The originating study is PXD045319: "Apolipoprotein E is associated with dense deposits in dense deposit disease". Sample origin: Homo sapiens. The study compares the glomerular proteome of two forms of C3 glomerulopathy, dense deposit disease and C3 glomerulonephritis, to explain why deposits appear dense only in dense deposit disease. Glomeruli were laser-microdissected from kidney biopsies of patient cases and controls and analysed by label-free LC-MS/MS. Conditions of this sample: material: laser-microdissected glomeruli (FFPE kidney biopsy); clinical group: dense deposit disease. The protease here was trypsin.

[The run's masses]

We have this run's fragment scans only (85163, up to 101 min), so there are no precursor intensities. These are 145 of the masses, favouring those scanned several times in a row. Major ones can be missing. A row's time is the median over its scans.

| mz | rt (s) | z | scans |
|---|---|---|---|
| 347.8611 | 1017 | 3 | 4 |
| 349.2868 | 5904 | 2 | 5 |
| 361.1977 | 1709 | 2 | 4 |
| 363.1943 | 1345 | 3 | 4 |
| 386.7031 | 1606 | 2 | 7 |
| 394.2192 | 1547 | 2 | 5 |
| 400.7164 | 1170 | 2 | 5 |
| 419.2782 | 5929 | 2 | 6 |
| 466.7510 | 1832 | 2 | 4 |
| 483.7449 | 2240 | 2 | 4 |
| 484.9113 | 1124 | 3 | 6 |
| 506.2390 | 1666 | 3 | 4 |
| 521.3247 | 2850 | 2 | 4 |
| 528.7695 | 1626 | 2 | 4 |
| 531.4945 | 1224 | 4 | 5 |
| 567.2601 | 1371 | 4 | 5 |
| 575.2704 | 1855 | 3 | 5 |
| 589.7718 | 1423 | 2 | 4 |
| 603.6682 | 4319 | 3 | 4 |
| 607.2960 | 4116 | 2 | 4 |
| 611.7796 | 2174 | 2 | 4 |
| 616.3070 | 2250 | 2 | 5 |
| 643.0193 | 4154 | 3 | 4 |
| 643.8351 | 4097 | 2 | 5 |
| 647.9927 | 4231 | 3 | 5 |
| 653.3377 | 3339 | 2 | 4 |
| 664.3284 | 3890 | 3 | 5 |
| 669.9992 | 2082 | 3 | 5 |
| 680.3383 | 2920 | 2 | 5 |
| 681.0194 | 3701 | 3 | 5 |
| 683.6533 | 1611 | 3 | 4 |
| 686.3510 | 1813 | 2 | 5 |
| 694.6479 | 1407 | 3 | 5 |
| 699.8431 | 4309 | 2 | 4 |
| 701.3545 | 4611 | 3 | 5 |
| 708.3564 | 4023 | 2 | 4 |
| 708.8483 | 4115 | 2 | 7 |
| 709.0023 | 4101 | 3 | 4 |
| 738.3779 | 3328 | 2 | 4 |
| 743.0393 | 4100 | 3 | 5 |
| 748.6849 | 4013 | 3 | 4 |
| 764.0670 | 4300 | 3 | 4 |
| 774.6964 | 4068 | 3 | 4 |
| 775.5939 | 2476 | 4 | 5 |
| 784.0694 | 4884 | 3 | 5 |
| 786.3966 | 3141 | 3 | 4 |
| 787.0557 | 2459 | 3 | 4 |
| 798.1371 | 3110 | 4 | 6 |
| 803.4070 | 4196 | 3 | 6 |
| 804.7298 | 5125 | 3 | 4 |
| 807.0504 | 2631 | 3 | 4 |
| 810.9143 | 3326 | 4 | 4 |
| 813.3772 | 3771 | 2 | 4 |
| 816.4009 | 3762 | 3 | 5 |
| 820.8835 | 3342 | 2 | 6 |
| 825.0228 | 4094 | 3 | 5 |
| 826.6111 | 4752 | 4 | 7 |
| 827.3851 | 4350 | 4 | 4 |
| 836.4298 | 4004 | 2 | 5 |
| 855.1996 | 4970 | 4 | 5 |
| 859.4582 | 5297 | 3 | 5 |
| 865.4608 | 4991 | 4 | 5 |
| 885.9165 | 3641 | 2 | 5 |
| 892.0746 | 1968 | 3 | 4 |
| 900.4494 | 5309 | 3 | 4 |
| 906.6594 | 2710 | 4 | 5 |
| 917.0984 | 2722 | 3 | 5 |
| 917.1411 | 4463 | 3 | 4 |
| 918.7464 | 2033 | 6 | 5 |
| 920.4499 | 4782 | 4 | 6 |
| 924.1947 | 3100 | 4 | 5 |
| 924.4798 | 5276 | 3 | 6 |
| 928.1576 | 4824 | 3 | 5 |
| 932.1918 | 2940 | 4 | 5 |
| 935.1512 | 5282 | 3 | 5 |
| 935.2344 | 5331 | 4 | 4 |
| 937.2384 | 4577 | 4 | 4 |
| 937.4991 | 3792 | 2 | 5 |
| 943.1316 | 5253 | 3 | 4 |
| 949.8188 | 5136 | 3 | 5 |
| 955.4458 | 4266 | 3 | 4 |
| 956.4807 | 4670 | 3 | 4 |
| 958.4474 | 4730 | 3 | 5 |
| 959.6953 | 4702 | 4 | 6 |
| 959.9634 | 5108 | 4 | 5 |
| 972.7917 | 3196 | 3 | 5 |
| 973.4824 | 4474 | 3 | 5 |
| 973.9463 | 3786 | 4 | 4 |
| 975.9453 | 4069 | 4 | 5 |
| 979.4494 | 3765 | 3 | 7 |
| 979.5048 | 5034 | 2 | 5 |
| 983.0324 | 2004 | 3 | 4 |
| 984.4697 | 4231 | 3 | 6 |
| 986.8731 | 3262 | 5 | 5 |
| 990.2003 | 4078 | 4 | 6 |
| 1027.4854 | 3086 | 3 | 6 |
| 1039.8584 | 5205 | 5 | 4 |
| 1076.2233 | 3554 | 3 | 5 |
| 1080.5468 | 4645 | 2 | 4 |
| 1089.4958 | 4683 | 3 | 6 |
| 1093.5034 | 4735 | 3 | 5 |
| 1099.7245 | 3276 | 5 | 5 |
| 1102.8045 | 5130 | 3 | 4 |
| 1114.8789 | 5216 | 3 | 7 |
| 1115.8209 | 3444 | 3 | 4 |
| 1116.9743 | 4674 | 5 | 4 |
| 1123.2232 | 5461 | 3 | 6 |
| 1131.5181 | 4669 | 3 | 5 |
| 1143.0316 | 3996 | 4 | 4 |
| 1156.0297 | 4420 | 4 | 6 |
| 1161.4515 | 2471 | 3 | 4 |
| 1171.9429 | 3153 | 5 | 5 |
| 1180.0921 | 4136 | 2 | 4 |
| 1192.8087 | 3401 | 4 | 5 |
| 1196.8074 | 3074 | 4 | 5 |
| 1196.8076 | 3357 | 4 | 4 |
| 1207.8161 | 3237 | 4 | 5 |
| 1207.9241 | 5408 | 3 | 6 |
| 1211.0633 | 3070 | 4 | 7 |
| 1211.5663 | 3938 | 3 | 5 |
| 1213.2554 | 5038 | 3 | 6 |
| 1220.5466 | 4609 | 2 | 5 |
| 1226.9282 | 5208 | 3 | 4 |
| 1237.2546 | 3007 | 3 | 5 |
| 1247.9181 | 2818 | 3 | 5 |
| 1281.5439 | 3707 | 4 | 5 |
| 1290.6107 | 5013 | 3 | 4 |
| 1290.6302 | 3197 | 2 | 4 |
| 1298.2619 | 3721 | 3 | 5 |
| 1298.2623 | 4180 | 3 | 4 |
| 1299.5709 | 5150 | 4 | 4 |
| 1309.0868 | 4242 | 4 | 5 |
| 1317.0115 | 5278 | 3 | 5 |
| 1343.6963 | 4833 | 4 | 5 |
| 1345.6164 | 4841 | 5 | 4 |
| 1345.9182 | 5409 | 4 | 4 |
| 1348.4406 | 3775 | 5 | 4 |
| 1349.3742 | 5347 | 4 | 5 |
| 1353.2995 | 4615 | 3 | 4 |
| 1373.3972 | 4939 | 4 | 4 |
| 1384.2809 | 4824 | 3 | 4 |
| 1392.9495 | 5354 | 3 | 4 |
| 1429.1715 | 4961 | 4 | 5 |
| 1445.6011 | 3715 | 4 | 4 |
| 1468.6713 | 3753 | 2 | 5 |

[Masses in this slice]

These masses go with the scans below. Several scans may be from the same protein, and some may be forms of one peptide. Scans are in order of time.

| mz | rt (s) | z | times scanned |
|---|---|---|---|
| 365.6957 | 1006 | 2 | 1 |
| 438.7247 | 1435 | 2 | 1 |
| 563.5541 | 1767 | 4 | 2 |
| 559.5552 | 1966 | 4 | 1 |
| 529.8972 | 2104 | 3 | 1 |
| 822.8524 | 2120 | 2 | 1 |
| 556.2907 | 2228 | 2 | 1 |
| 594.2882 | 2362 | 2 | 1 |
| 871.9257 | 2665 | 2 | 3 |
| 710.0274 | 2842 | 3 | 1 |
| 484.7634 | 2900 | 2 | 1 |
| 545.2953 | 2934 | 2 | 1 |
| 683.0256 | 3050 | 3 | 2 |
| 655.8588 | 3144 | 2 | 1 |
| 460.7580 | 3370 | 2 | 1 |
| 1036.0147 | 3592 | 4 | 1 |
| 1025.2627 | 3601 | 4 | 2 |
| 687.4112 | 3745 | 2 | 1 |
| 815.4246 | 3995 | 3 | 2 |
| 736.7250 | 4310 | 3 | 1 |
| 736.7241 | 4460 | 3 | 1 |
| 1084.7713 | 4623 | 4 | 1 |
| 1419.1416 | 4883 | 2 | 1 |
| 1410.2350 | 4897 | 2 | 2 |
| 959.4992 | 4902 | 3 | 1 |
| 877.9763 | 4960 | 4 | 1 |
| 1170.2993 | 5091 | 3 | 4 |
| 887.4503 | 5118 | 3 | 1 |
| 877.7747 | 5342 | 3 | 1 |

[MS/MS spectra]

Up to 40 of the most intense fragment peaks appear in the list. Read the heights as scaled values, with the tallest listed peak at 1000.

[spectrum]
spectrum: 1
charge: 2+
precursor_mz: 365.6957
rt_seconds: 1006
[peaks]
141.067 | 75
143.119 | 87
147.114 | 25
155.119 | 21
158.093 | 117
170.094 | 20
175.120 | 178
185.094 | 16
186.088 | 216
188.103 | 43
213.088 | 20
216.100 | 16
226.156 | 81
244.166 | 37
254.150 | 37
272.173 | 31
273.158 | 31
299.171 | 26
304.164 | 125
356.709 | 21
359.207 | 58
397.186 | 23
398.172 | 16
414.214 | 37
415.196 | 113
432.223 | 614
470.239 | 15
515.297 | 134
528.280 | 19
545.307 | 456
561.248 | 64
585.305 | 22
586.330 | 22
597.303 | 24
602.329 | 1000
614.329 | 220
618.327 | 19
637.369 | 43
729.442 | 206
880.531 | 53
Fragment matches: none
Peptide call: unknown

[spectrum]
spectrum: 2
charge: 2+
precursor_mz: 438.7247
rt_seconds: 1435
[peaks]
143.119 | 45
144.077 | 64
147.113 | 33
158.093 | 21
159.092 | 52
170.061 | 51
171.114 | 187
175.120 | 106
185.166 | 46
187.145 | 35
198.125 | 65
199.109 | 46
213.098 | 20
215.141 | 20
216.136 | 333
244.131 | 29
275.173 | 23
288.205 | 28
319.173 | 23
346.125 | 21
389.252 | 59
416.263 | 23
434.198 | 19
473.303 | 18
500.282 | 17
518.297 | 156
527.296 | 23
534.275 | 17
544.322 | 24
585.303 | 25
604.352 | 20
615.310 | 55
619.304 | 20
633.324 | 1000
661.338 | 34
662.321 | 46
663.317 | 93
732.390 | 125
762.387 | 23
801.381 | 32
Fragment matches:
y1+ +R	175.120
y2+ +L	288.205
y3+ +T	389.252
y4+ +E	518.297
y5+ +D	633.324
y6+ +V	732.390
b2+ +(+57.02)-SV	244.131
y1-NH3+	158.093
y4-H2O+	500.282
y5-H2O+	615.310
a2+	216.136
internal-TL-CO	187.145
internal-TL	215.141
internal-DET	346.125
Peptide call: (+57.02)-SVDETLR (probable, 85%)
Protein: Peroxiredoxin-1 (PRDX1, Q06830) (or a close relative)

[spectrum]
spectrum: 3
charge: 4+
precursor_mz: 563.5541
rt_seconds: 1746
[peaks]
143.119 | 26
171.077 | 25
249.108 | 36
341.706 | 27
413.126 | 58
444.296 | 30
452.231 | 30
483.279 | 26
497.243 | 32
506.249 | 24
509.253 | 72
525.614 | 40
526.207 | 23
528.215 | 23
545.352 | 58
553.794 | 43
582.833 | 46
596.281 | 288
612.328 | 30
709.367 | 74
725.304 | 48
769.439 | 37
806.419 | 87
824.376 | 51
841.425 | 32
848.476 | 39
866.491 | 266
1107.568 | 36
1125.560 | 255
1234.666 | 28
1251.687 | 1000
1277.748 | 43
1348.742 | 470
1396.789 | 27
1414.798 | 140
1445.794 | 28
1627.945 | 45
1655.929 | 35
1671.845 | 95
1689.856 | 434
Fragment matches:
y4+	452.231
y5+ +G	509.253
y6+ +S	596.281
y7+ +I	709.367
y8+ +P	806.419
b11+	1251.687
b12+ +P	1348.742
b13+ +P	1445.794
b15+ +PI	1655.929
b11-NH3+	1234.666
a15+	1627.945
Peptide call: KREEAP(+15.99)SLRPAPPPISGGGYR (outside chance, 15%); or KREEAPSLRP(+15.99)APPPISGGGYR (outside chance, 15%)
Protein: Fibrinogen beta chain (FGB, P02675), if the peptide is right

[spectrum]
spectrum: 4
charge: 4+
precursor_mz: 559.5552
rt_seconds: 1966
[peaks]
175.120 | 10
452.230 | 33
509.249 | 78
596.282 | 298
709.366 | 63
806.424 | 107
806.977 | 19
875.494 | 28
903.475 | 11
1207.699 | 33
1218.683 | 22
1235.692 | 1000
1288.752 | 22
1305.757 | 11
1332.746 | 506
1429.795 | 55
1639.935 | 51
Fragment matches:
y1+ +R	175.120
y4+ +GGY	452.230
y5+ +G	509.249
y6+ +S	596.282
y7+ +I	709.366
y8+ +P	806.424
y9+ +P	903.475
b11+	1235.692
b12+ +P	1332.746
b13+ +P	1429.795
b15+ +PI	1639.935
a11+	1207.699
Peptide call: KREEAPSLRPAPPPISGGGYR (probable, 90%)
Protein: Fibrinogen beta chain (FGB, P02675)

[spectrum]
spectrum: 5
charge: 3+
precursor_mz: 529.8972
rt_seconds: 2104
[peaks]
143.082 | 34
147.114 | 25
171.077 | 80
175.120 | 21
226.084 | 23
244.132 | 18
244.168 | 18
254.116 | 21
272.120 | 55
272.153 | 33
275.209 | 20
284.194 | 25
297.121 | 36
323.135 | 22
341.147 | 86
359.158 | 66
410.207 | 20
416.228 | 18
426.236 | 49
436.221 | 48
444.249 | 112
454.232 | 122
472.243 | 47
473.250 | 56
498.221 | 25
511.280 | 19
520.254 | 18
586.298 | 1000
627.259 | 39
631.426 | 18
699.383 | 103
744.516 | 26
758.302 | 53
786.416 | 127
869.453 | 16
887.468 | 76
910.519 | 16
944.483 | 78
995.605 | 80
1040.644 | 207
Fragment matches:
y1+ +R	175.120
y3+ +YC(+57.02)	498.221
y4+ +E	627.259
y5+ +M	758.302
Peptide call: LESDVSAQMEYC(+57.02)R (probable, 90%)
Protein: Fibrinogen beta chain (FGB, P02675)

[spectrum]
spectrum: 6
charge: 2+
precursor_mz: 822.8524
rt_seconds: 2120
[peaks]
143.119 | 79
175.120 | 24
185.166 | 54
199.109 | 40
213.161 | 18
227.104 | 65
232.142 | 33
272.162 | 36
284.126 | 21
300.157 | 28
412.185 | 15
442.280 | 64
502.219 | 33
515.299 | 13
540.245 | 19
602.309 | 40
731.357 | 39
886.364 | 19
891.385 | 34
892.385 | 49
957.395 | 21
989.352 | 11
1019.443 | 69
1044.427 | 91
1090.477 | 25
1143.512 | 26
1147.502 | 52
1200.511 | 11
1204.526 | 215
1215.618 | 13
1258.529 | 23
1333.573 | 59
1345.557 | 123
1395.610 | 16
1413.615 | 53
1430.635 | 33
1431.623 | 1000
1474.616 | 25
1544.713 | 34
Fragment matches:
y1+ +R	175.120
y6+	886.364
y7+ +A	957.395
y8+ +S	1044.427
y9+ +V	1143.512
y10+ +D	1258.529
y11+ +S	1345.557
y12+ +E	1474.616
b2+ +(+57.02)-LE	300.157
b4+ +SD	502.219
b10+	1147.502
a1+	143.119
a2+	272.162
Peptide call: (+57.02)-LESDVSAQMEYC(+57.02)R (probable, 85%)
Protein: Fibrinogen beta chain (FGB, P02675)

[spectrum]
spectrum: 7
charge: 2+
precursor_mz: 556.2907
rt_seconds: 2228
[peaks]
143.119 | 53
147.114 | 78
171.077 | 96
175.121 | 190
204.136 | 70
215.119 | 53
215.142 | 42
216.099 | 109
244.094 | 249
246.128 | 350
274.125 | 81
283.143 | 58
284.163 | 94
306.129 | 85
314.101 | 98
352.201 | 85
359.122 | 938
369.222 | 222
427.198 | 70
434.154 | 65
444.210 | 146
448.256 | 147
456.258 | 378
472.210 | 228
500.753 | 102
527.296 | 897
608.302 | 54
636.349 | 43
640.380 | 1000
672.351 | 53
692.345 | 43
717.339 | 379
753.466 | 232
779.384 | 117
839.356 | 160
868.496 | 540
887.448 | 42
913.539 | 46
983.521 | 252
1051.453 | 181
Fragment matches:
y1+ +R	175.121
y3+ +PP	369.222
y4+ +S	456.258
y5+ +A	527.296
y6+ +L	640.380
y7+ +I	753.466
y8+ +D	868.496
y9+ +D	983.521
b2+ +(+57.02)-AD	244.094
b3+ +D	359.122
b4+ +I	472.210
y3-NH3+	352.201
a2+	216.099
a4+	444.210
Peptide call: (+57.02)-ADDILASPPR (probable, 85%)
Protein: Collagen alpha-1(XVIII) chain (COL18A1, P39060)

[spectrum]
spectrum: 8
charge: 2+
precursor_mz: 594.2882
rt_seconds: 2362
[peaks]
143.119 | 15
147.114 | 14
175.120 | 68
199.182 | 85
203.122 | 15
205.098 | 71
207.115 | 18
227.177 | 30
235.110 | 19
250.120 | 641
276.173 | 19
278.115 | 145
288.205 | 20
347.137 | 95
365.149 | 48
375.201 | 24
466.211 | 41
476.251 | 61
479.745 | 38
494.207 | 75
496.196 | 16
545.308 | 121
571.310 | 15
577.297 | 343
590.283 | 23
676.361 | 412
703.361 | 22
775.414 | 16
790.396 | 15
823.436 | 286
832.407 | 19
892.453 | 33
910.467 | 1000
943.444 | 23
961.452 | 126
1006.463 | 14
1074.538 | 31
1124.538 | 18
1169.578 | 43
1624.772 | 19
Fragment matches:
y1+ +R	175.120
y3+ +AE	375.201
y4+ +T	476.251
y5+ +T	577.297
y6+ +V	676.361
y7+ +F	823.436
y8+ +S	910.467
b2+ +(+57.02)-GY	278.115
b3+ +S	365.149
y8-H2O+	892.453
b3-H2O+	347.137
b4-H2O+	494.207
a2+	250.120
internal-SF-CO	207.115
internal-SF	235.110
Peptide call: (+57.02)-GYSFVTTAER (uncertain, 60%)
Protein: Actin, alpha cardiac muscle 1 (ACTC1, P68032) (or a close relative), if the peptide is right

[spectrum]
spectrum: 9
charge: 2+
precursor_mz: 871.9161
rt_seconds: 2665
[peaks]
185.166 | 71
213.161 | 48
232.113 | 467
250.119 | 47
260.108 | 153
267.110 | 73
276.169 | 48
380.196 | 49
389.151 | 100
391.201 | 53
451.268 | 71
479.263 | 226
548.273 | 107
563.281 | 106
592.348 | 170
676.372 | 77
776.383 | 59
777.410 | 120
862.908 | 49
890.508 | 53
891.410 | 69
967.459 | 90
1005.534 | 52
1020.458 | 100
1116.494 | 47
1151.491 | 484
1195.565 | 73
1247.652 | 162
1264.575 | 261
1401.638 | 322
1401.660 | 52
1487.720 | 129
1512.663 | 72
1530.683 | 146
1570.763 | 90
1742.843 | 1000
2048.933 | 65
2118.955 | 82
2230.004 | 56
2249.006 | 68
Fragment matches:
y5+	548.273
y7+ +LD	776.383
y8+ +D	891.410
y9+ +E	1020.458
y10+ +M	1151.491
y11+ +I	1264.575
y12+ +H	1401.638
y13+ +E	1530.683
b2+ +VI	213.161
b4+ +EH	479.263
b5+ +I	592.348
b8+ +MED	967.459
b10+ +LD	1195.565
y13-H2O+	1512.663
a2+	185.166
a4+	451.268
p-H2O++	862.908
p+	1742.843
internal-EH	267.110
internal-IEH	380.196
Peptide call: VIEHIMEDLDTNADK (secure, 99%)
Protein: Protein S100-A9 (S100A9, P06702)

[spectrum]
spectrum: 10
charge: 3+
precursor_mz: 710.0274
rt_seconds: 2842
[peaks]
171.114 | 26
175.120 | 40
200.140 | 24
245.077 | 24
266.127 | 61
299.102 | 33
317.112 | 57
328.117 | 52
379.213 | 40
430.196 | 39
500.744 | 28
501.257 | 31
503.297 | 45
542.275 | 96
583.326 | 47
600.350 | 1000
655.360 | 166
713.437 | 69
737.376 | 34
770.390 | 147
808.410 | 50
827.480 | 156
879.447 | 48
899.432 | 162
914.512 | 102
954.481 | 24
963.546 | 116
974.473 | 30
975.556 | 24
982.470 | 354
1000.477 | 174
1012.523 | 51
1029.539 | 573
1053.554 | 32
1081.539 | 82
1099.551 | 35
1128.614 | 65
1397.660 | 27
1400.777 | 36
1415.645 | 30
Fragment matches:
y1+ +R	175.120
y4+ +TNL	503.297
y5+ +P	600.350
y6+ +I	713.437
y7+ +N	827.480
y8+ +S	914.512
y9+ +N(+0.98)	1029.539
y10+ +V	1128.614
b2+ +HQ	266.127
b3+ +L	379.213
b4+ +Y	542.275
b5+ +I	655.360
b6+ +D	770.390
b7+ +E	899.432
b8+ +T	1000.477
b8++	500.744
b9+ +V	1099.551
b12+ +N(+0.98)SN	1415.645
y5-NH3+	583.326
b8-H2O+	982.470
b9-H2O+	1081.539
internal-DE	245.077
internal-N(+0.98)SN-H2O	299.102
internal-N(+0.98)SN	317.112
internal-N(+0.98)SNI	430.196
Peptide call: HQLYIDETVN(+0.98)SNIPTNLR (secure, 99%)
Protein: Fibrinogen beta chain (FGB, P02675)

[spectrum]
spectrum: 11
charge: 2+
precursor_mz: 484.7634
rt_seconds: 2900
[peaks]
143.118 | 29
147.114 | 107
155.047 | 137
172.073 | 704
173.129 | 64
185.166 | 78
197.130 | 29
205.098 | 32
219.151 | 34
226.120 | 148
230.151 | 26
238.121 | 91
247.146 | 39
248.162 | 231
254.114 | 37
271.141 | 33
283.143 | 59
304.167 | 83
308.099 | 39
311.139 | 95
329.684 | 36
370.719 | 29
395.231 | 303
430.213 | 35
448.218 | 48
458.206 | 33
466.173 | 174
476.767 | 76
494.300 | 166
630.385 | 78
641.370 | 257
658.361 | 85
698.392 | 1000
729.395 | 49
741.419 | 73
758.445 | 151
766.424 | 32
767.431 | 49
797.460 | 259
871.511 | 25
Fragment matches:
y1+ +K	147.114
y2+ +T	248.162
y3+ +F	395.231
y4+ +V	494.300
y5+ +F	641.370
y6+ +G	698.392
y7+ +V	797.460
b2+ +GN	172.073
b3+ +V	271.141
y2-H2O+	230.151
b2-NH3+	155.047
b3-NH3+	254.114
b4-NH3+	311.139
b5-NH3+	458.206
internal-GF	205.098
internal-FV-CO	219.151
internal-FV	247.146
internal-VGF	304.167
Peptide call: GNVGFVFTK (secure, 99%)
Protein: Large ribosomal subunit protein uL10 (RPLP0, P05388) (or a close relative)

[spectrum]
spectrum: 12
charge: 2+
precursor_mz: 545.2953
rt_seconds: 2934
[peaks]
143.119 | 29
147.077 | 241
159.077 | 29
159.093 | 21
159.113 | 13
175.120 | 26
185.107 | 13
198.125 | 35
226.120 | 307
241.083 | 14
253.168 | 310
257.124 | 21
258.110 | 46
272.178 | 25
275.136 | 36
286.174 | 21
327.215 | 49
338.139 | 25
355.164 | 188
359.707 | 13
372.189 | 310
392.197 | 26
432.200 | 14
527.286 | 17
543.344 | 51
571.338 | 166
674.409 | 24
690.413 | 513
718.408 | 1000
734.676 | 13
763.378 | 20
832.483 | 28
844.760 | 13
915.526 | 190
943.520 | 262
Fragment matches:
y1+ +Q	147.077
y2+ +Q	275.136
y3+ +P	372.189
y6+ +PFF	763.378
b2+ +(+57.02)-IR	327.215
b4+ +PF	571.338
b4++	286.174
b5+ +F	718.408
b5++	359.707
b7+ +PQ	943.520
y2-H2O+	257.124
y2-NH3+	258.110
y3-NH3+	355.164
a1+	143.119
a4+	543.344
a5+	690.413
a7+	915.526
internal-PQ-CO	198.125
internal-PQ	226.120
internal-PFF	392.197
Peptide call: (+57.02)-IRPFFPQQ (favoured, 70%)
Protein: Fibrinogen beta chain (FGB, P02675), if the peptide is right

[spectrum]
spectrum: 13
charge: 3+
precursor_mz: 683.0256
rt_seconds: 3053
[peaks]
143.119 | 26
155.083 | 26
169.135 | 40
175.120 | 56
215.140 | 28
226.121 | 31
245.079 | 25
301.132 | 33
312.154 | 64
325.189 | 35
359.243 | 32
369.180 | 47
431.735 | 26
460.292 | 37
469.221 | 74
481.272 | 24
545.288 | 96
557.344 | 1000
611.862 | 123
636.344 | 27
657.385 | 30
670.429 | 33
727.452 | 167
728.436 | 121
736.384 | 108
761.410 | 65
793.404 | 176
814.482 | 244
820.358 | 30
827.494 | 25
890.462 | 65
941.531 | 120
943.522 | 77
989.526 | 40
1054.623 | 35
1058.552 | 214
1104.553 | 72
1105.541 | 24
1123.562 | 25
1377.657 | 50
Fragment matches:
y1+ +R	175.120
y3+ +AI	359.243
y4+ +T	460.292
y5+ +P	557.344
y6+ +I	670.429
y7+ +G	727.452
y8+ +S	814.482
y9+ +E	943.522
y10+ +D	1058.552
b4+	469.221
b6++ +PG	312.154
b7+ +I	736.384
b8+ +G	793.404
b9+ +P	890.462
b10+ +V	989.526
b11+ +D	1104.553
b14+ +ESG	1377.657
internal-PG	155.083
internal-DE	245.079
internal-HY	301.132
internal-PGIG	325.189
internal-GPVD	369.180
Peptide call: APHYPGIGPVDESGIPTAIR (secure, 99%)
Protein: Sorbin and SH3 domain-containing protein 2 (SORBS2, O94875)
Probably mixed in: GSPAINVAVHVFR [z=2] - y5+ 657.385, y7+ 827.494, y8+ 941.531, y9+ 1054.623

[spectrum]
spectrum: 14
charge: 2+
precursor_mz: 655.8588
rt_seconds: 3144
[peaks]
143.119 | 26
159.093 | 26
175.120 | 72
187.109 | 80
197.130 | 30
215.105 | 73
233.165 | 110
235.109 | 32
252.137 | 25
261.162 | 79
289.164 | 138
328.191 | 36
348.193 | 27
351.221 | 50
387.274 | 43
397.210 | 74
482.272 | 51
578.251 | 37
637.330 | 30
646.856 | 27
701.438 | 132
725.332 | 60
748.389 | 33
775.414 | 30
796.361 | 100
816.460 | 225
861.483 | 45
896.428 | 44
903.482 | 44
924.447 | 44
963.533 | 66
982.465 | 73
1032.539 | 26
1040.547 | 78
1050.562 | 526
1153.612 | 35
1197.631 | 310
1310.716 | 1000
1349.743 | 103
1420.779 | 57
Fragment matches:
y1+ +R	175.120
y3+ +VL	387.274
y6+ +GK(+14.02)D	701.438
y6++	351.221
y7+ +D	816.460
y8+ +F	963.533
y8++	482.272
y9+ +S	1050.562
y10+ +F	1197.631
b2+ +IF	261.162
b3+ +S	348.193
b8+	924.447
y9-H2O+	1032.539
a2+	233.165
p-H2O++	646.856
p+	1310.716
internal-DV-CO	187.109
internal-DV	215.105
internal-FS	235.109
internal-DVL	328.191
Peptide call: IFSFDGK(+14.02)DVLR (favoured, 75%); or IFSFDGKD(+14.02)VLR (outside chance, 10%)
Protein: Collagen alpha-1(XVIII) chain (COL18A1, P39060)

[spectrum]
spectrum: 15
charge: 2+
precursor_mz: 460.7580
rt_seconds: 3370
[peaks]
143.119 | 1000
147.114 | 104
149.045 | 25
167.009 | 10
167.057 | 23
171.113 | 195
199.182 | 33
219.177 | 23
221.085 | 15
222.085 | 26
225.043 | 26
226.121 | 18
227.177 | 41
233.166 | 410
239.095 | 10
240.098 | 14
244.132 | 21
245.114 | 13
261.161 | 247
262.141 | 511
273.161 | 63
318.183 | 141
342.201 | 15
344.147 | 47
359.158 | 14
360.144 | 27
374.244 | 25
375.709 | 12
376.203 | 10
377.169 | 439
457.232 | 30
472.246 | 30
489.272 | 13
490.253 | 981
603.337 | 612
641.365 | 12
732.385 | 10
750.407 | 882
Fragment matches:
y1+ +K	147.114
y2+ +D	262.141
y3+ +D	377.169
y4+ +I	490.253
y5+ +I	603.337
y6+ +F	750.407
y6++	375.709
b2+ +GL	171.113
b3+ +F	318.183
y2-H2O+	244.132
y2-NH3+	245.114
y3-H2O+	359.158
y3-NH3+	360.144
y4-H2O+	472.246
b6-H2O+	641.365
a2+	143.119
internal-II-CO	199.182
internal-II	227.177
internal-LF-CO	233.166
internal-LF	261.161
internal-IDD	344.147
internal-LFI	374.244
internal-IIDD	457.232
internal-FIID	489.272
Peptide call: GLFIIDDK (secure, 99%)
Protein: Peroxiredoxin-1 (PRDX1, Q06830) (or a close relative)

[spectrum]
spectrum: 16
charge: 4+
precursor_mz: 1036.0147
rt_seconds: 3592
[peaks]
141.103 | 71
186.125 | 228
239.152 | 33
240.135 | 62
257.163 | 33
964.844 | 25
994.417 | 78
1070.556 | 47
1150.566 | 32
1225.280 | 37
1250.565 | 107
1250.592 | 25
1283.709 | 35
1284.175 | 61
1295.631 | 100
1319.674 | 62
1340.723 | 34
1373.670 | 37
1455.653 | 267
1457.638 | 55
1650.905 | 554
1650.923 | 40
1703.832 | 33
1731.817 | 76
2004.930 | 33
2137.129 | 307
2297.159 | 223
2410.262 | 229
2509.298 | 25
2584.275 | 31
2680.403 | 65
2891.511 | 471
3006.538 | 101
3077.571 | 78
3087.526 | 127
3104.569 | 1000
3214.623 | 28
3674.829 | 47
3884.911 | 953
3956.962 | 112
Fragment matches:
y18+	2137.129
y19+ +C(+57.02)	2297.159
y20+ +L	2410.262
y21+ +V	2509.298
y25+	2891.511
y26+ +D	3006.538
y27+ +A	3077.571
y28+ +H	3214.623
y35+	3884.911
y35+++	1295.631
b1+ +(+57.02)-K	186.125
b2+ +A	257.163
b12+	1250.565
b17+	1731.817
b19+ +LC(+57.02)	2004.930
b2-H2O+	239.152
b2-NH3+	240.135
a17+	1703.832
Peptide call: (+57.02)-KAPDAGGC(+57.02)LHADPDLGVLC(+57.02)PTGC(+57.02)QLQEALLQQERPIR (uncertain, 40%)
Protein: Fibrinogen beta chain (FGB, P02675), if the peptide is right

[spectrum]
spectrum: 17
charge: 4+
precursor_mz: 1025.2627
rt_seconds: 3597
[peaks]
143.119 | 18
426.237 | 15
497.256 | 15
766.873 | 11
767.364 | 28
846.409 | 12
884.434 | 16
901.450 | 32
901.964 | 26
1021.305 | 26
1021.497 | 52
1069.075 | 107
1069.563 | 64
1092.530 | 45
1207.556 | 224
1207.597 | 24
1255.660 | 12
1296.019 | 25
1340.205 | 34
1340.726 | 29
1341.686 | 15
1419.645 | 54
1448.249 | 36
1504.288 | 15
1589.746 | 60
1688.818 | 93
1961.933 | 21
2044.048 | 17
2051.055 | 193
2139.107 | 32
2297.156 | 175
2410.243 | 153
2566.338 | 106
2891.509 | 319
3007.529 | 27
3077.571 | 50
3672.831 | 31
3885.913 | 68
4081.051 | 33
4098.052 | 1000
Fragment matches:
y18++	1069.075
y19+ +C(+57.02)	2297.156
y20+ +L	2410.243
y22+ +GV	2566.338
y23++ +L	1340.205
y25+ +PD	2891.509
y27+ +AD	3077.571
y33+	3672.831
b4+	426.237
b9+	884.434
b10+ +H	1021.497
b11+ +A	1092.530
b12+ +D	1207.556
b14+ +PD	1419.645
b15++ +L	766.873
b16+ +G	1589.746
b17+ +V	1688.818
b18++ +L	901.450
b19+ +C(+57.02)	1961.933
p+	4098.052
Peptide call: K(+14.02)APDAGGC(+57.02)LHADPDLGVLC(+57.02)PTGC(+57.02)QLQEALLQQERPIR (uncertain, 40%)
Protein: Fibrinogen beta chain (FGB, P02675), if the peptide is right

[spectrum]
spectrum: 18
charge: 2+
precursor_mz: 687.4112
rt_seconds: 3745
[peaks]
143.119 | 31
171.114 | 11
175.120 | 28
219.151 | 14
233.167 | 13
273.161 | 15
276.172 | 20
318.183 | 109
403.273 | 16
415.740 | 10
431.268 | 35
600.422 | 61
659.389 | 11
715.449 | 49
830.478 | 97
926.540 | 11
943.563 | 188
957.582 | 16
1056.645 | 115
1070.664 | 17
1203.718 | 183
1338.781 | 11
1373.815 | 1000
Against scan 15, the neutral mass is about 453.31 Da heavier. Recurring here: that scan's b2+ and b3+. Shifted by that mass: scan 15's y1+ to 600.422 (y5+ here), y2+ to 715.449 (y6+ here), y3+ to 830.478 (y7+ here), y4+ to 943.563 (y8+ here), y5+ to 1056.645 (y9+ here).
Fragment matches:
y1+ +R	175.120
y5+	600.422
y6+ +D	715.449
y7+ +D	830.478
y7++	415.740
y8+ +I	943.563
y9+ +I	1056.645
y10+ +F	1203.718
b2+ +GL	171.114
b3+ +F	318.183
b4+ +I	431.268
y8-NH3+	926.540
a2+	143.119
a4+	403.273
p+	1373.815
Peptide call: GLFIIDDK(+14.02)GILR (probable, 85%)
Protein: Peroxiredoxin-1 (PRDX1, Q06830) (or a close relative)

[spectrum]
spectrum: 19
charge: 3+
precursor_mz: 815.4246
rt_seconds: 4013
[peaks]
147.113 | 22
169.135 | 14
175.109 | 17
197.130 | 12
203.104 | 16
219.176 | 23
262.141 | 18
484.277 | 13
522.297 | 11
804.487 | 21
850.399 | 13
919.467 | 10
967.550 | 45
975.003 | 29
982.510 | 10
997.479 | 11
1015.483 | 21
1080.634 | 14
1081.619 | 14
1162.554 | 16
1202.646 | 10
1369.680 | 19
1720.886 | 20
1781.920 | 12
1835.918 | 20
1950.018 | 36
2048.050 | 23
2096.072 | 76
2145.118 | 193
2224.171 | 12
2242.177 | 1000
Fragment matches:
y1+ +K	147.113
y2+ +D	262.141
y7+	804.487
y8+ +Y	967.550
y8++	484.277
y9+ +L	1080.634
y15+	1720.886
y16+ +D	1835.918
y17++ +L	975.003
y18+ +V	2048.050
y19+ +P	2145.118
y20+ +P	2242.177
b2+ +TT	203.104
y20-H2O+	2224.171
a2+	175.109
internal-PV-CO	169.135
internal-PV	197.130
internal-PPVLD	522.297
Peptide call: TTPPVLDSDGSFFLYSK(+14.02)LTVDK (favoured, 80%)
Protein: Immunoglobulin gamma-1 heavy chain (P0DOX5) (or a close relative), if the peptide is right

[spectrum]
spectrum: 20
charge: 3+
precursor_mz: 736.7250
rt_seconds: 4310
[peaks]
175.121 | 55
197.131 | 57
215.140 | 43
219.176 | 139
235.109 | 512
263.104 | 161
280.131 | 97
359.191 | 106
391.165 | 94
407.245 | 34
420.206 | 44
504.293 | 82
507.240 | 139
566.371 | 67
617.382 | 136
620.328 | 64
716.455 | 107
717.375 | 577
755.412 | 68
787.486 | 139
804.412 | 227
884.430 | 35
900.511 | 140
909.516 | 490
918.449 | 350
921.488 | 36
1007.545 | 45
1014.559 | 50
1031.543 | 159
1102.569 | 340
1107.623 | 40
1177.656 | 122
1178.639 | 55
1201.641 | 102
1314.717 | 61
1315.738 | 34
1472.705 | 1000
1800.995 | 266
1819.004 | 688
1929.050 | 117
Fragment matches:
y1+ +R	175.121
y4+ +GGM	420.206
y5+ +S	507.240
y6+ +L	620.328
y7+ +P	717.375
y7++	359.191
y8+ +S	804.412
y9+ +N	918.449
y10+ +L	1031.543
y11+ +A	1102.569
y12+ +V	1201.641
y13+ +L	1314.717
y17++	909.516
b2+ +DF	263.104
b3+ +Q	391.165
b8+	1007.545
b10+ +VA	1177.656
y17-NH3+	1800.995
y17-H2O++	900.511
y18-NH3+	1929.050
a2+	235.109
internal-PV	197.131
internal-VLH(+57.02)	407.245
internal-PVLH(+57.02)L	617.382
internal-PVLH(+57.02)LV	716.455
Peptide call: DFQPVLH(+57.02)LVALNSPLSGGMR (favoured, 70%)
Protein: Collagen alpha-1(XVIII) chain (COL18A1, P39060), if the peptide is right

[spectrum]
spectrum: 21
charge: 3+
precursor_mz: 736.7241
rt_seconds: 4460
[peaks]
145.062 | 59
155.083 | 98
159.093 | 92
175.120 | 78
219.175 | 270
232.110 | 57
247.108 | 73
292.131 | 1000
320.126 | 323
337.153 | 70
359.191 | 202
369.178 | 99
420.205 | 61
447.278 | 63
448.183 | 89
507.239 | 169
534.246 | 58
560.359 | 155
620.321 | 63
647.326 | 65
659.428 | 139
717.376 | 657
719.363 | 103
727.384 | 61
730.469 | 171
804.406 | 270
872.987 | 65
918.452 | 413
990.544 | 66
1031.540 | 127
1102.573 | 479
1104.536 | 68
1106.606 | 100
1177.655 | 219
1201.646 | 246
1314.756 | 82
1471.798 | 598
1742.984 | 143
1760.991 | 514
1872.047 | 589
Fragment matches:
y1+ +R	175.120
y4+ +GGM	420.205
y5+ +S	507.239
y6+ +L	620.321
y7+ +P	717.376
y7++	359.191
y8+ +S	804.406
y9+ +N	918.452
y10+ +L	1031.540
y11+ +A	1102.573
y12+ +V	1201.646
y17+	1760.991
b2+ +(+57.02)-DF	320.126
b3+ +Q	448.183
b9+	1106.606
y17-H2O+	1742.984
a1+	145.062
a2+	292.131
internal-PVLH	447.278
internal-PVLHL	560.359
internal-PVLHLV	659.428
Peptide call: (+57.02)-DFQPVLHLVALNSPLSGGMR (favoured, 70%)
Protein: Collagen alpha-1(XVIII) chain (COL18A1, P39060), if the peptide is right

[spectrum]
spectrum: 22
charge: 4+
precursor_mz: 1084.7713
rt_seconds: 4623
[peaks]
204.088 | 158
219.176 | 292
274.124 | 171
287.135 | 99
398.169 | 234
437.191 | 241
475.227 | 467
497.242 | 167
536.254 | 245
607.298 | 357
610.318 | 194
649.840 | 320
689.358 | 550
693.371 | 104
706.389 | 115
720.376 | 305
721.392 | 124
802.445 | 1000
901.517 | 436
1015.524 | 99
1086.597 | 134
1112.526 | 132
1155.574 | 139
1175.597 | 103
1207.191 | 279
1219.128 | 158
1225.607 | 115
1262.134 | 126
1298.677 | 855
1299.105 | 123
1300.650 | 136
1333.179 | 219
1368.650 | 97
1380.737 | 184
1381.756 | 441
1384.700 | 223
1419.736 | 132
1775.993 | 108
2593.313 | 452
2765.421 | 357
Fragment matches: none
Peptide call: none found

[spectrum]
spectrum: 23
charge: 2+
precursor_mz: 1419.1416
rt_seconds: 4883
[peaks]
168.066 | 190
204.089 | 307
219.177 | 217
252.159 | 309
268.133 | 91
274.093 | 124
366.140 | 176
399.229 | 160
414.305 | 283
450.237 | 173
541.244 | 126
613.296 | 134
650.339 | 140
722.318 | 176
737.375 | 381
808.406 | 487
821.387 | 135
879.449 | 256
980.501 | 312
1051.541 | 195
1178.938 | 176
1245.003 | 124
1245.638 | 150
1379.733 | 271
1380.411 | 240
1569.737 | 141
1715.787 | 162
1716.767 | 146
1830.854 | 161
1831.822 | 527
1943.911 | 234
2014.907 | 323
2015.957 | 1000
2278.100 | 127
Fragment matches:
y6+	650.339
y7+ +S	737.375
y8+ +A	808.406
y9+ +A	879.449
y10+ +T	980.501
y11+ +A	1051.541
b3+ +EK(+27.99)L	399.229
b5+ +C(+57.02)Y	722.318
b6+ +V	821.387
b2-H2O+	268.133
b4-H2O+	541.244
Peptide call: EK(+27.99)LC(+57.02)YVALDFENEM(+15.99)ATAASSSSLEK (uncertain, 40%)
Protein: Actin, alpha cardiac muscle 1 (ACTC1, P68032) (or a close relative), if the peptide is right

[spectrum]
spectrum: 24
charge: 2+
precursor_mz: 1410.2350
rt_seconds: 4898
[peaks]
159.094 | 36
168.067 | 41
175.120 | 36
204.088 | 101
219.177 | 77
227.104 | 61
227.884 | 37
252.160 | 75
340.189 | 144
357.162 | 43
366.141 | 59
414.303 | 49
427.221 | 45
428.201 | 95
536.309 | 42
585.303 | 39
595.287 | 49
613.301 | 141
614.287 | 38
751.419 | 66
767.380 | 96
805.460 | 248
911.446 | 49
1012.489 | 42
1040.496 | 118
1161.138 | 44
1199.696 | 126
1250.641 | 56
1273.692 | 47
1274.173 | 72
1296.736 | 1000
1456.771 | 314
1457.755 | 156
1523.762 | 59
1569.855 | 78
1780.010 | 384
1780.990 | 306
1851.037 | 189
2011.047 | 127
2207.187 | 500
Fragment matches:
y1+ +R	175.120
y7+	805.460
y11+	1199.696
y12+ +P	1296.736
y13+ +C(+57.02)	1456.771
y14+ +I	1569.855
y16+ +PI	1780.010
y17+ +A	1851.037
y18+ +C(+57.02)	2011.047
y20+ +PV	2207.187
y23++ +PEL	1273.692
b5+	613.301
b9+	1040.496
b11+ +PI	1250.641
b13+ +IC(+57.02)	1523.762
b5-H2O+	595.287
internal-PE	227.104
internal-PEL	340.189
internal-PVC(+57.02)	357.162
internal-SPEL	427.221
internal-PVC(+57.02)A	428.201
internal-PELPV	536.309
immonium W	159.094
Peptide call: WSPELPVC(+57.02)APIIC(+57.02)PPPSIPTFATLR (probable, 90%)
Protein: Beta-2-glycoprotein 1 (APOH, P02749)

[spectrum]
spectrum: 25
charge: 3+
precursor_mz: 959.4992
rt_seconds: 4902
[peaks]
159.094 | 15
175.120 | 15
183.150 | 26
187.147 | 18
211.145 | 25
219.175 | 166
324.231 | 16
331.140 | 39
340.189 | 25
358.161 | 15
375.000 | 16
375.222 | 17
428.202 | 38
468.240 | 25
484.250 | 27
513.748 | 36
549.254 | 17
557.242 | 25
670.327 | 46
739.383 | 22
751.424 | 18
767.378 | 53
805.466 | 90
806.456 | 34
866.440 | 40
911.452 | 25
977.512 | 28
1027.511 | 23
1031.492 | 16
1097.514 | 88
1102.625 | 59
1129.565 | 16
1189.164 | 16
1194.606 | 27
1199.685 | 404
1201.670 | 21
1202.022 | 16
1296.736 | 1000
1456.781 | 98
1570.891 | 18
Compared with scan 24, this peptide measures about 57.02 Da heavier. The peaks in common include scan 24's y1+, y7+, y11+, y12+ and y13+. Moved by the same mass: that scan's b5+ to 670.327, b9+ to 1097.514.
Fragment matches:
y1+ +R	175.120
y7+	805.466
y10+ +PSI	1102.625
y11+ +P	1199.685
y12+ +P	1296.736
y13+ +C(+57.02)	1456.781
b2+ +(+57.02)-WS	331.140
b3+ +P	428.202
b4+ +E	557.242
b5+ +L	670.327
b6+ +P	767.378
b7+ +V	866.440
b9+ +C(+57.02)A	1097.514
a6+	739.383
internal-LP-CO	183.150
internal-LP	211.145
internal-PII	324.231
internal-PEL	340.189
immonium W	159.094
Peptide call: (+57.02)-WSPELPVC(+57.02)APIIC(+57.02)PPPSIPTFATLR (favoured, 75%)
Protein: Beta-2-glycoprotein 1 (APOH, P02749), if the peptide is right

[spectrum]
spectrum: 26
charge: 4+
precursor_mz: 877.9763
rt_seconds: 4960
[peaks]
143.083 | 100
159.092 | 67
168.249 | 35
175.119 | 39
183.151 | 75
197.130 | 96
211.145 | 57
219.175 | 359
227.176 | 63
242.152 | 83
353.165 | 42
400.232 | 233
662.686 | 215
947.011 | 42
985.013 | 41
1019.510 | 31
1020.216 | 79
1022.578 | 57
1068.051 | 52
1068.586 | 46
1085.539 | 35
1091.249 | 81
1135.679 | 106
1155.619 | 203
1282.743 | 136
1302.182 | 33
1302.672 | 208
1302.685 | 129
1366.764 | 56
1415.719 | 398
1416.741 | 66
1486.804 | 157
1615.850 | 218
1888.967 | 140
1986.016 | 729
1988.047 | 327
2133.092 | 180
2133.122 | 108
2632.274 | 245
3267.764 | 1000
Fragment matches:
y1+ +R	175.119
y4+ +PGA	400.232
y11+	1068.586
y12+ +S	1155.619
y13+ +F	1302.685
y15+ +AL	1486.804
y16+ +E	1615.850
y18+ +SW	1888.967
y19+ +P	1986.016
y19+++	662.686
y20+ +F	2133.092
y24++	1302.182
y30+	3267.764
b2+ +AA	143.083
b3+ +V	242.152
y19-NH3++	985.013
internal-PI-CO	183.151
internal-VP	197.130
internal-PI	211.145
internal-LL	227.176
immonium W	159.092
Peptide call: AAVPIVNLKDELLFPSWEALFSGSEGPLKPGAR (probable, 90%)
Protein: Collagen alpha-1(XVIII) chain (COL18A1, P39060)

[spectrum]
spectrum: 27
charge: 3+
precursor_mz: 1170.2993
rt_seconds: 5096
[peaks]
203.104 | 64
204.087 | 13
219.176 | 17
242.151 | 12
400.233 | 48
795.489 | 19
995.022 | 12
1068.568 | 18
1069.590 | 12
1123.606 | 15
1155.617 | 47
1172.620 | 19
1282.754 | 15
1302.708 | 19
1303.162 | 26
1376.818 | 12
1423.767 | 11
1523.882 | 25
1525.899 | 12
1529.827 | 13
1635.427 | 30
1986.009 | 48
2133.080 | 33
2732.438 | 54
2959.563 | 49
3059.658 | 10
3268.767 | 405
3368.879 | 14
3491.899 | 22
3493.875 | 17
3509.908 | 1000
Same neutral mass as scan 26, at another charge, but 2 min later. Shared peaks include that scan's b3+, y4+, y11+, y12+, y19+ and y20+.
Fragment matches:
y4+	400.233
y8+	795.489
y11+ +GSE	1068.568
y12+ +S	1155.617
y19+	1986.009
y20+ +F	2133.080
b3+ +AAV	242.151
b13+	1376.818
b14+ +F	1523.882
Peptide call: AAVPIVNLKDELLFPSWEALFSGSEGPLKPGAR (uncertain, 60%)
Protein: Collagen alpha-1(XVIII) chain (COL18A1, P39060), if the peptide is right

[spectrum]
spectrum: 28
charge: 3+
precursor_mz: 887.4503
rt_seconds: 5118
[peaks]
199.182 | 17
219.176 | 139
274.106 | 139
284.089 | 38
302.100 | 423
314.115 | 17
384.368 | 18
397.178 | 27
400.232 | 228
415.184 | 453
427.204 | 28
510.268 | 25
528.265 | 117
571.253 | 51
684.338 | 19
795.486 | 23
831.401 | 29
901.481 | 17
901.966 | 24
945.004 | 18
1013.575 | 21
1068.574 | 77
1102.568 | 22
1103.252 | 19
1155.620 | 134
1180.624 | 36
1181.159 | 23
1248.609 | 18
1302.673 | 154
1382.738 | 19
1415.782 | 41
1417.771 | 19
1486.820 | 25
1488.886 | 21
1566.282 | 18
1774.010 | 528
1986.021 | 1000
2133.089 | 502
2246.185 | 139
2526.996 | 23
Compared with scan 26, this peptide measures about 848.55 Da lighter. The peaks in common include that scan's y4+, y11+, y12+, y13+, y15+, y19+ and y20+.
Fragment matches:
y4+	400.232
y8+	795.486
y11+ +GSE	1068.574
y12+ +S	1155.620
y13+ +F	1302.673
y14+ +L	1415.782
y15+ +A	1486.820
y17++ +WE	901.481
y18++ +S	945.004
y19+ +P	1986.021
y20+ +F	2133.089
y21+ +L	2246.185
b2+ +(+57.02)-DE	302.100
b3+ +L	415.184
b4+ +L	528.265
b2-H2O+	284.089
b3-H2O+	397.178
b4-H2O+	510.268
a2+	274.106
internal-PSWEA	571.253
internal-PSWEAL	684.338
Peptide call: (+57.02)-DELLFPSWEALFSGSEGPLKPGAR (uncertain, 55%); or DE(+57.02)LLFPSWEALFSGSEGPLKPGAR (outside chance, 10%); or D(+57.02)ELLFPSWEALFSGSEGPLKPGAR (outside chance, 5%)
Protein: Collagen alpha-1(XVIII) chain (COL18A1, P39060), if the peptide is right

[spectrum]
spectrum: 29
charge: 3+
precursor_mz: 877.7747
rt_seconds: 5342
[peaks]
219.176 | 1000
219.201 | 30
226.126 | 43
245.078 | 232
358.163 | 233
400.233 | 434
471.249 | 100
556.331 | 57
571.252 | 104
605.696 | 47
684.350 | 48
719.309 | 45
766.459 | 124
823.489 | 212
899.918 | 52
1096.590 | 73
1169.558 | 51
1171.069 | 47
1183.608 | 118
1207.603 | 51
Fragment matches:
y4+	400.233
y5+ +K(+27.99)	556.331
y7+ +PL	766.459
y8+ +G	823.489
y11+ +GSE	1096.590
y12+ +S	1183.608
b2+ +DE	245.078
b3+ +L	358.163
b4+ +L	471.249
internal-PSWEA	571.252
Peptide call: DELLFPSWEALFSGSEGPLK(+27.99)PGAR (uncertain, 40%)
Protein: Collagen alpha-1(XVIII) chain (COL18A1, P39060), if the peptide is right

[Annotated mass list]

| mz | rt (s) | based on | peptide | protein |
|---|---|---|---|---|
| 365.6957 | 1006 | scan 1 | no label | - |
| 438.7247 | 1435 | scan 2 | (+57.02)-SVDETLR | PRDX1 (or a close relative) |
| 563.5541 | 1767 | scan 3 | KREEAP(+15.99)SLRPAPPPISGGGYR (only a guess) | FGB, if the peptide is right |
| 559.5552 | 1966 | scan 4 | KREEAPSLRPAPPPISGGGYR | FGB |
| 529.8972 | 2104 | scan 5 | LESDVSAQMEYC(+57.02)R | FGB |
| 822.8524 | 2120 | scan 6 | (+57.02)-LESDVSAQMEYC(+57.02)R | FGB |
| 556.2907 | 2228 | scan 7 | (+57.02)-ADDILASPPR | COL18A1 |
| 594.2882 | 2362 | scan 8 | (+57.02)-GYSFVTTAER (uncertain) | ACTC1 (or a close relative), if the peptide is right |
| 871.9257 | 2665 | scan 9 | VIEHIMEDLDTNADK | S100A9 |
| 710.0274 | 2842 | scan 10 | HQLYIDETVN(+0.98)SNIPTNLR | FGB |
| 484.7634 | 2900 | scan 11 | GNVGFVFTK | RPLP0 (or a close relative) |
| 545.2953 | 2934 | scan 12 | (+57.02)-IRPFFPQQ (uncertain) | FGB, if the peptide is right |
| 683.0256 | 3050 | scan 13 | APHYPGIGPVDESGIPTAIR | SORBS2 |
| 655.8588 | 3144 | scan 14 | IFSFDGK(+14.02)DVLR (site uncertain) | COL18A1 |
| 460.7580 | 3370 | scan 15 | GLFIIDDK | PRDX1 (or a close relative) |
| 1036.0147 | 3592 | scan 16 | (+57.02)-KAPDAGGC(+57.02)LHADPDLGVLC(+57.02)PTGC(+57.02)QLQEALLQQERPIR (only a guess) | FGB, if the peptide is right |
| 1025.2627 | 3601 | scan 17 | K(+14.02)APDAGGC(+57.02)LHADPDLGVLC(+57.02)PTGC(+57.02)QLQEALLQQERPIR (only a guess) | FGB, if the peptide is right |
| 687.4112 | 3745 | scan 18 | GLFIIDDK(+14.02)GILR | PRDX1 (or a close relative) |
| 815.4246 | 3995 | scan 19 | TTPPVLDSDGSFFLYSK(+14.02)LTVDK (uncertain) | Immunoglobulin gamma-1 heavy chain (P0DOX5) (or a close relative), if the peptide is right |
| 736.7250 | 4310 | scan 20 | DFQPVLH(+57.02)LVALNSPLSGGMR (uncertain) | COL18A1, if the peptide is right |
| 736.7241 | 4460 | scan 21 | (+57.02)-DFQPVLHLVALNSPLSGGMR (uncertain) | COL18A1, if the peptide is right |
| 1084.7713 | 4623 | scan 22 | no label | - |
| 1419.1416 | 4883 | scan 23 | EK(+27.99)LC(+57.02)YVALDFENEM(+15.99)ATAASSSSLEK (only a guess) | ACTC1 (or a close relative), if the peptide is right |
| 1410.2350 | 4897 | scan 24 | WSPELPVC(+57.02)APIIC(+57.02)PPPSIPTFATLR | APOH |
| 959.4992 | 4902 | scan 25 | (+57.02)-WSPELPVC(+57.02)APIIC(+57.02)PPPSIPTFATLR (uncertain) | APOH, if the peptide is right |
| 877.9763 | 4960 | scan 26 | AAVPIVNLKDELLFPSWEALFSGSEGPLKPGAR | COL18A1 |
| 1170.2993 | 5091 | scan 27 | AAVPIVNLKDELLFPSWEALFSGSEGPLKPGAR (uncertain) | COL18A1, if the peptide is right |
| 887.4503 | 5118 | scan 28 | (+57.02)-DELLFPSWEALFSGSEGPLKPGAR (uncertain) | COL18A1, if the peptide is right |
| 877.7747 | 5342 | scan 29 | DELLFPSWEALFSGSEGPLK(+27.99)PGAR (only a guess) | COL18A1, if the peptide is right |

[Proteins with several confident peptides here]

- Scans 2, 15 and 18: 3 peptides of Peroxiredoxin-1 (PRDX1, Q06830). These scans cover residues 129-140 and 152-158 of its 199 residues. Each could also come from a close relative.
- Scans 4, 5, 6 and 10: 3 peptides of Fibrinogen beta chain (FGB, P02675). These scans cover residues 52-72, 179-196 and 212-224 of its 491 residues. Scans 3, 12, 16 and 17 may belong here too.
- Scans 7, 14 and 26: 3 peptides of Collagen alpha-1(XVIII) chain (COL18A1, P39060). These scans cover residues 1533-1542 and 1638-1681 of its 1754 residues. Scans 20, 21, 27, 28 and 29 may belong here too.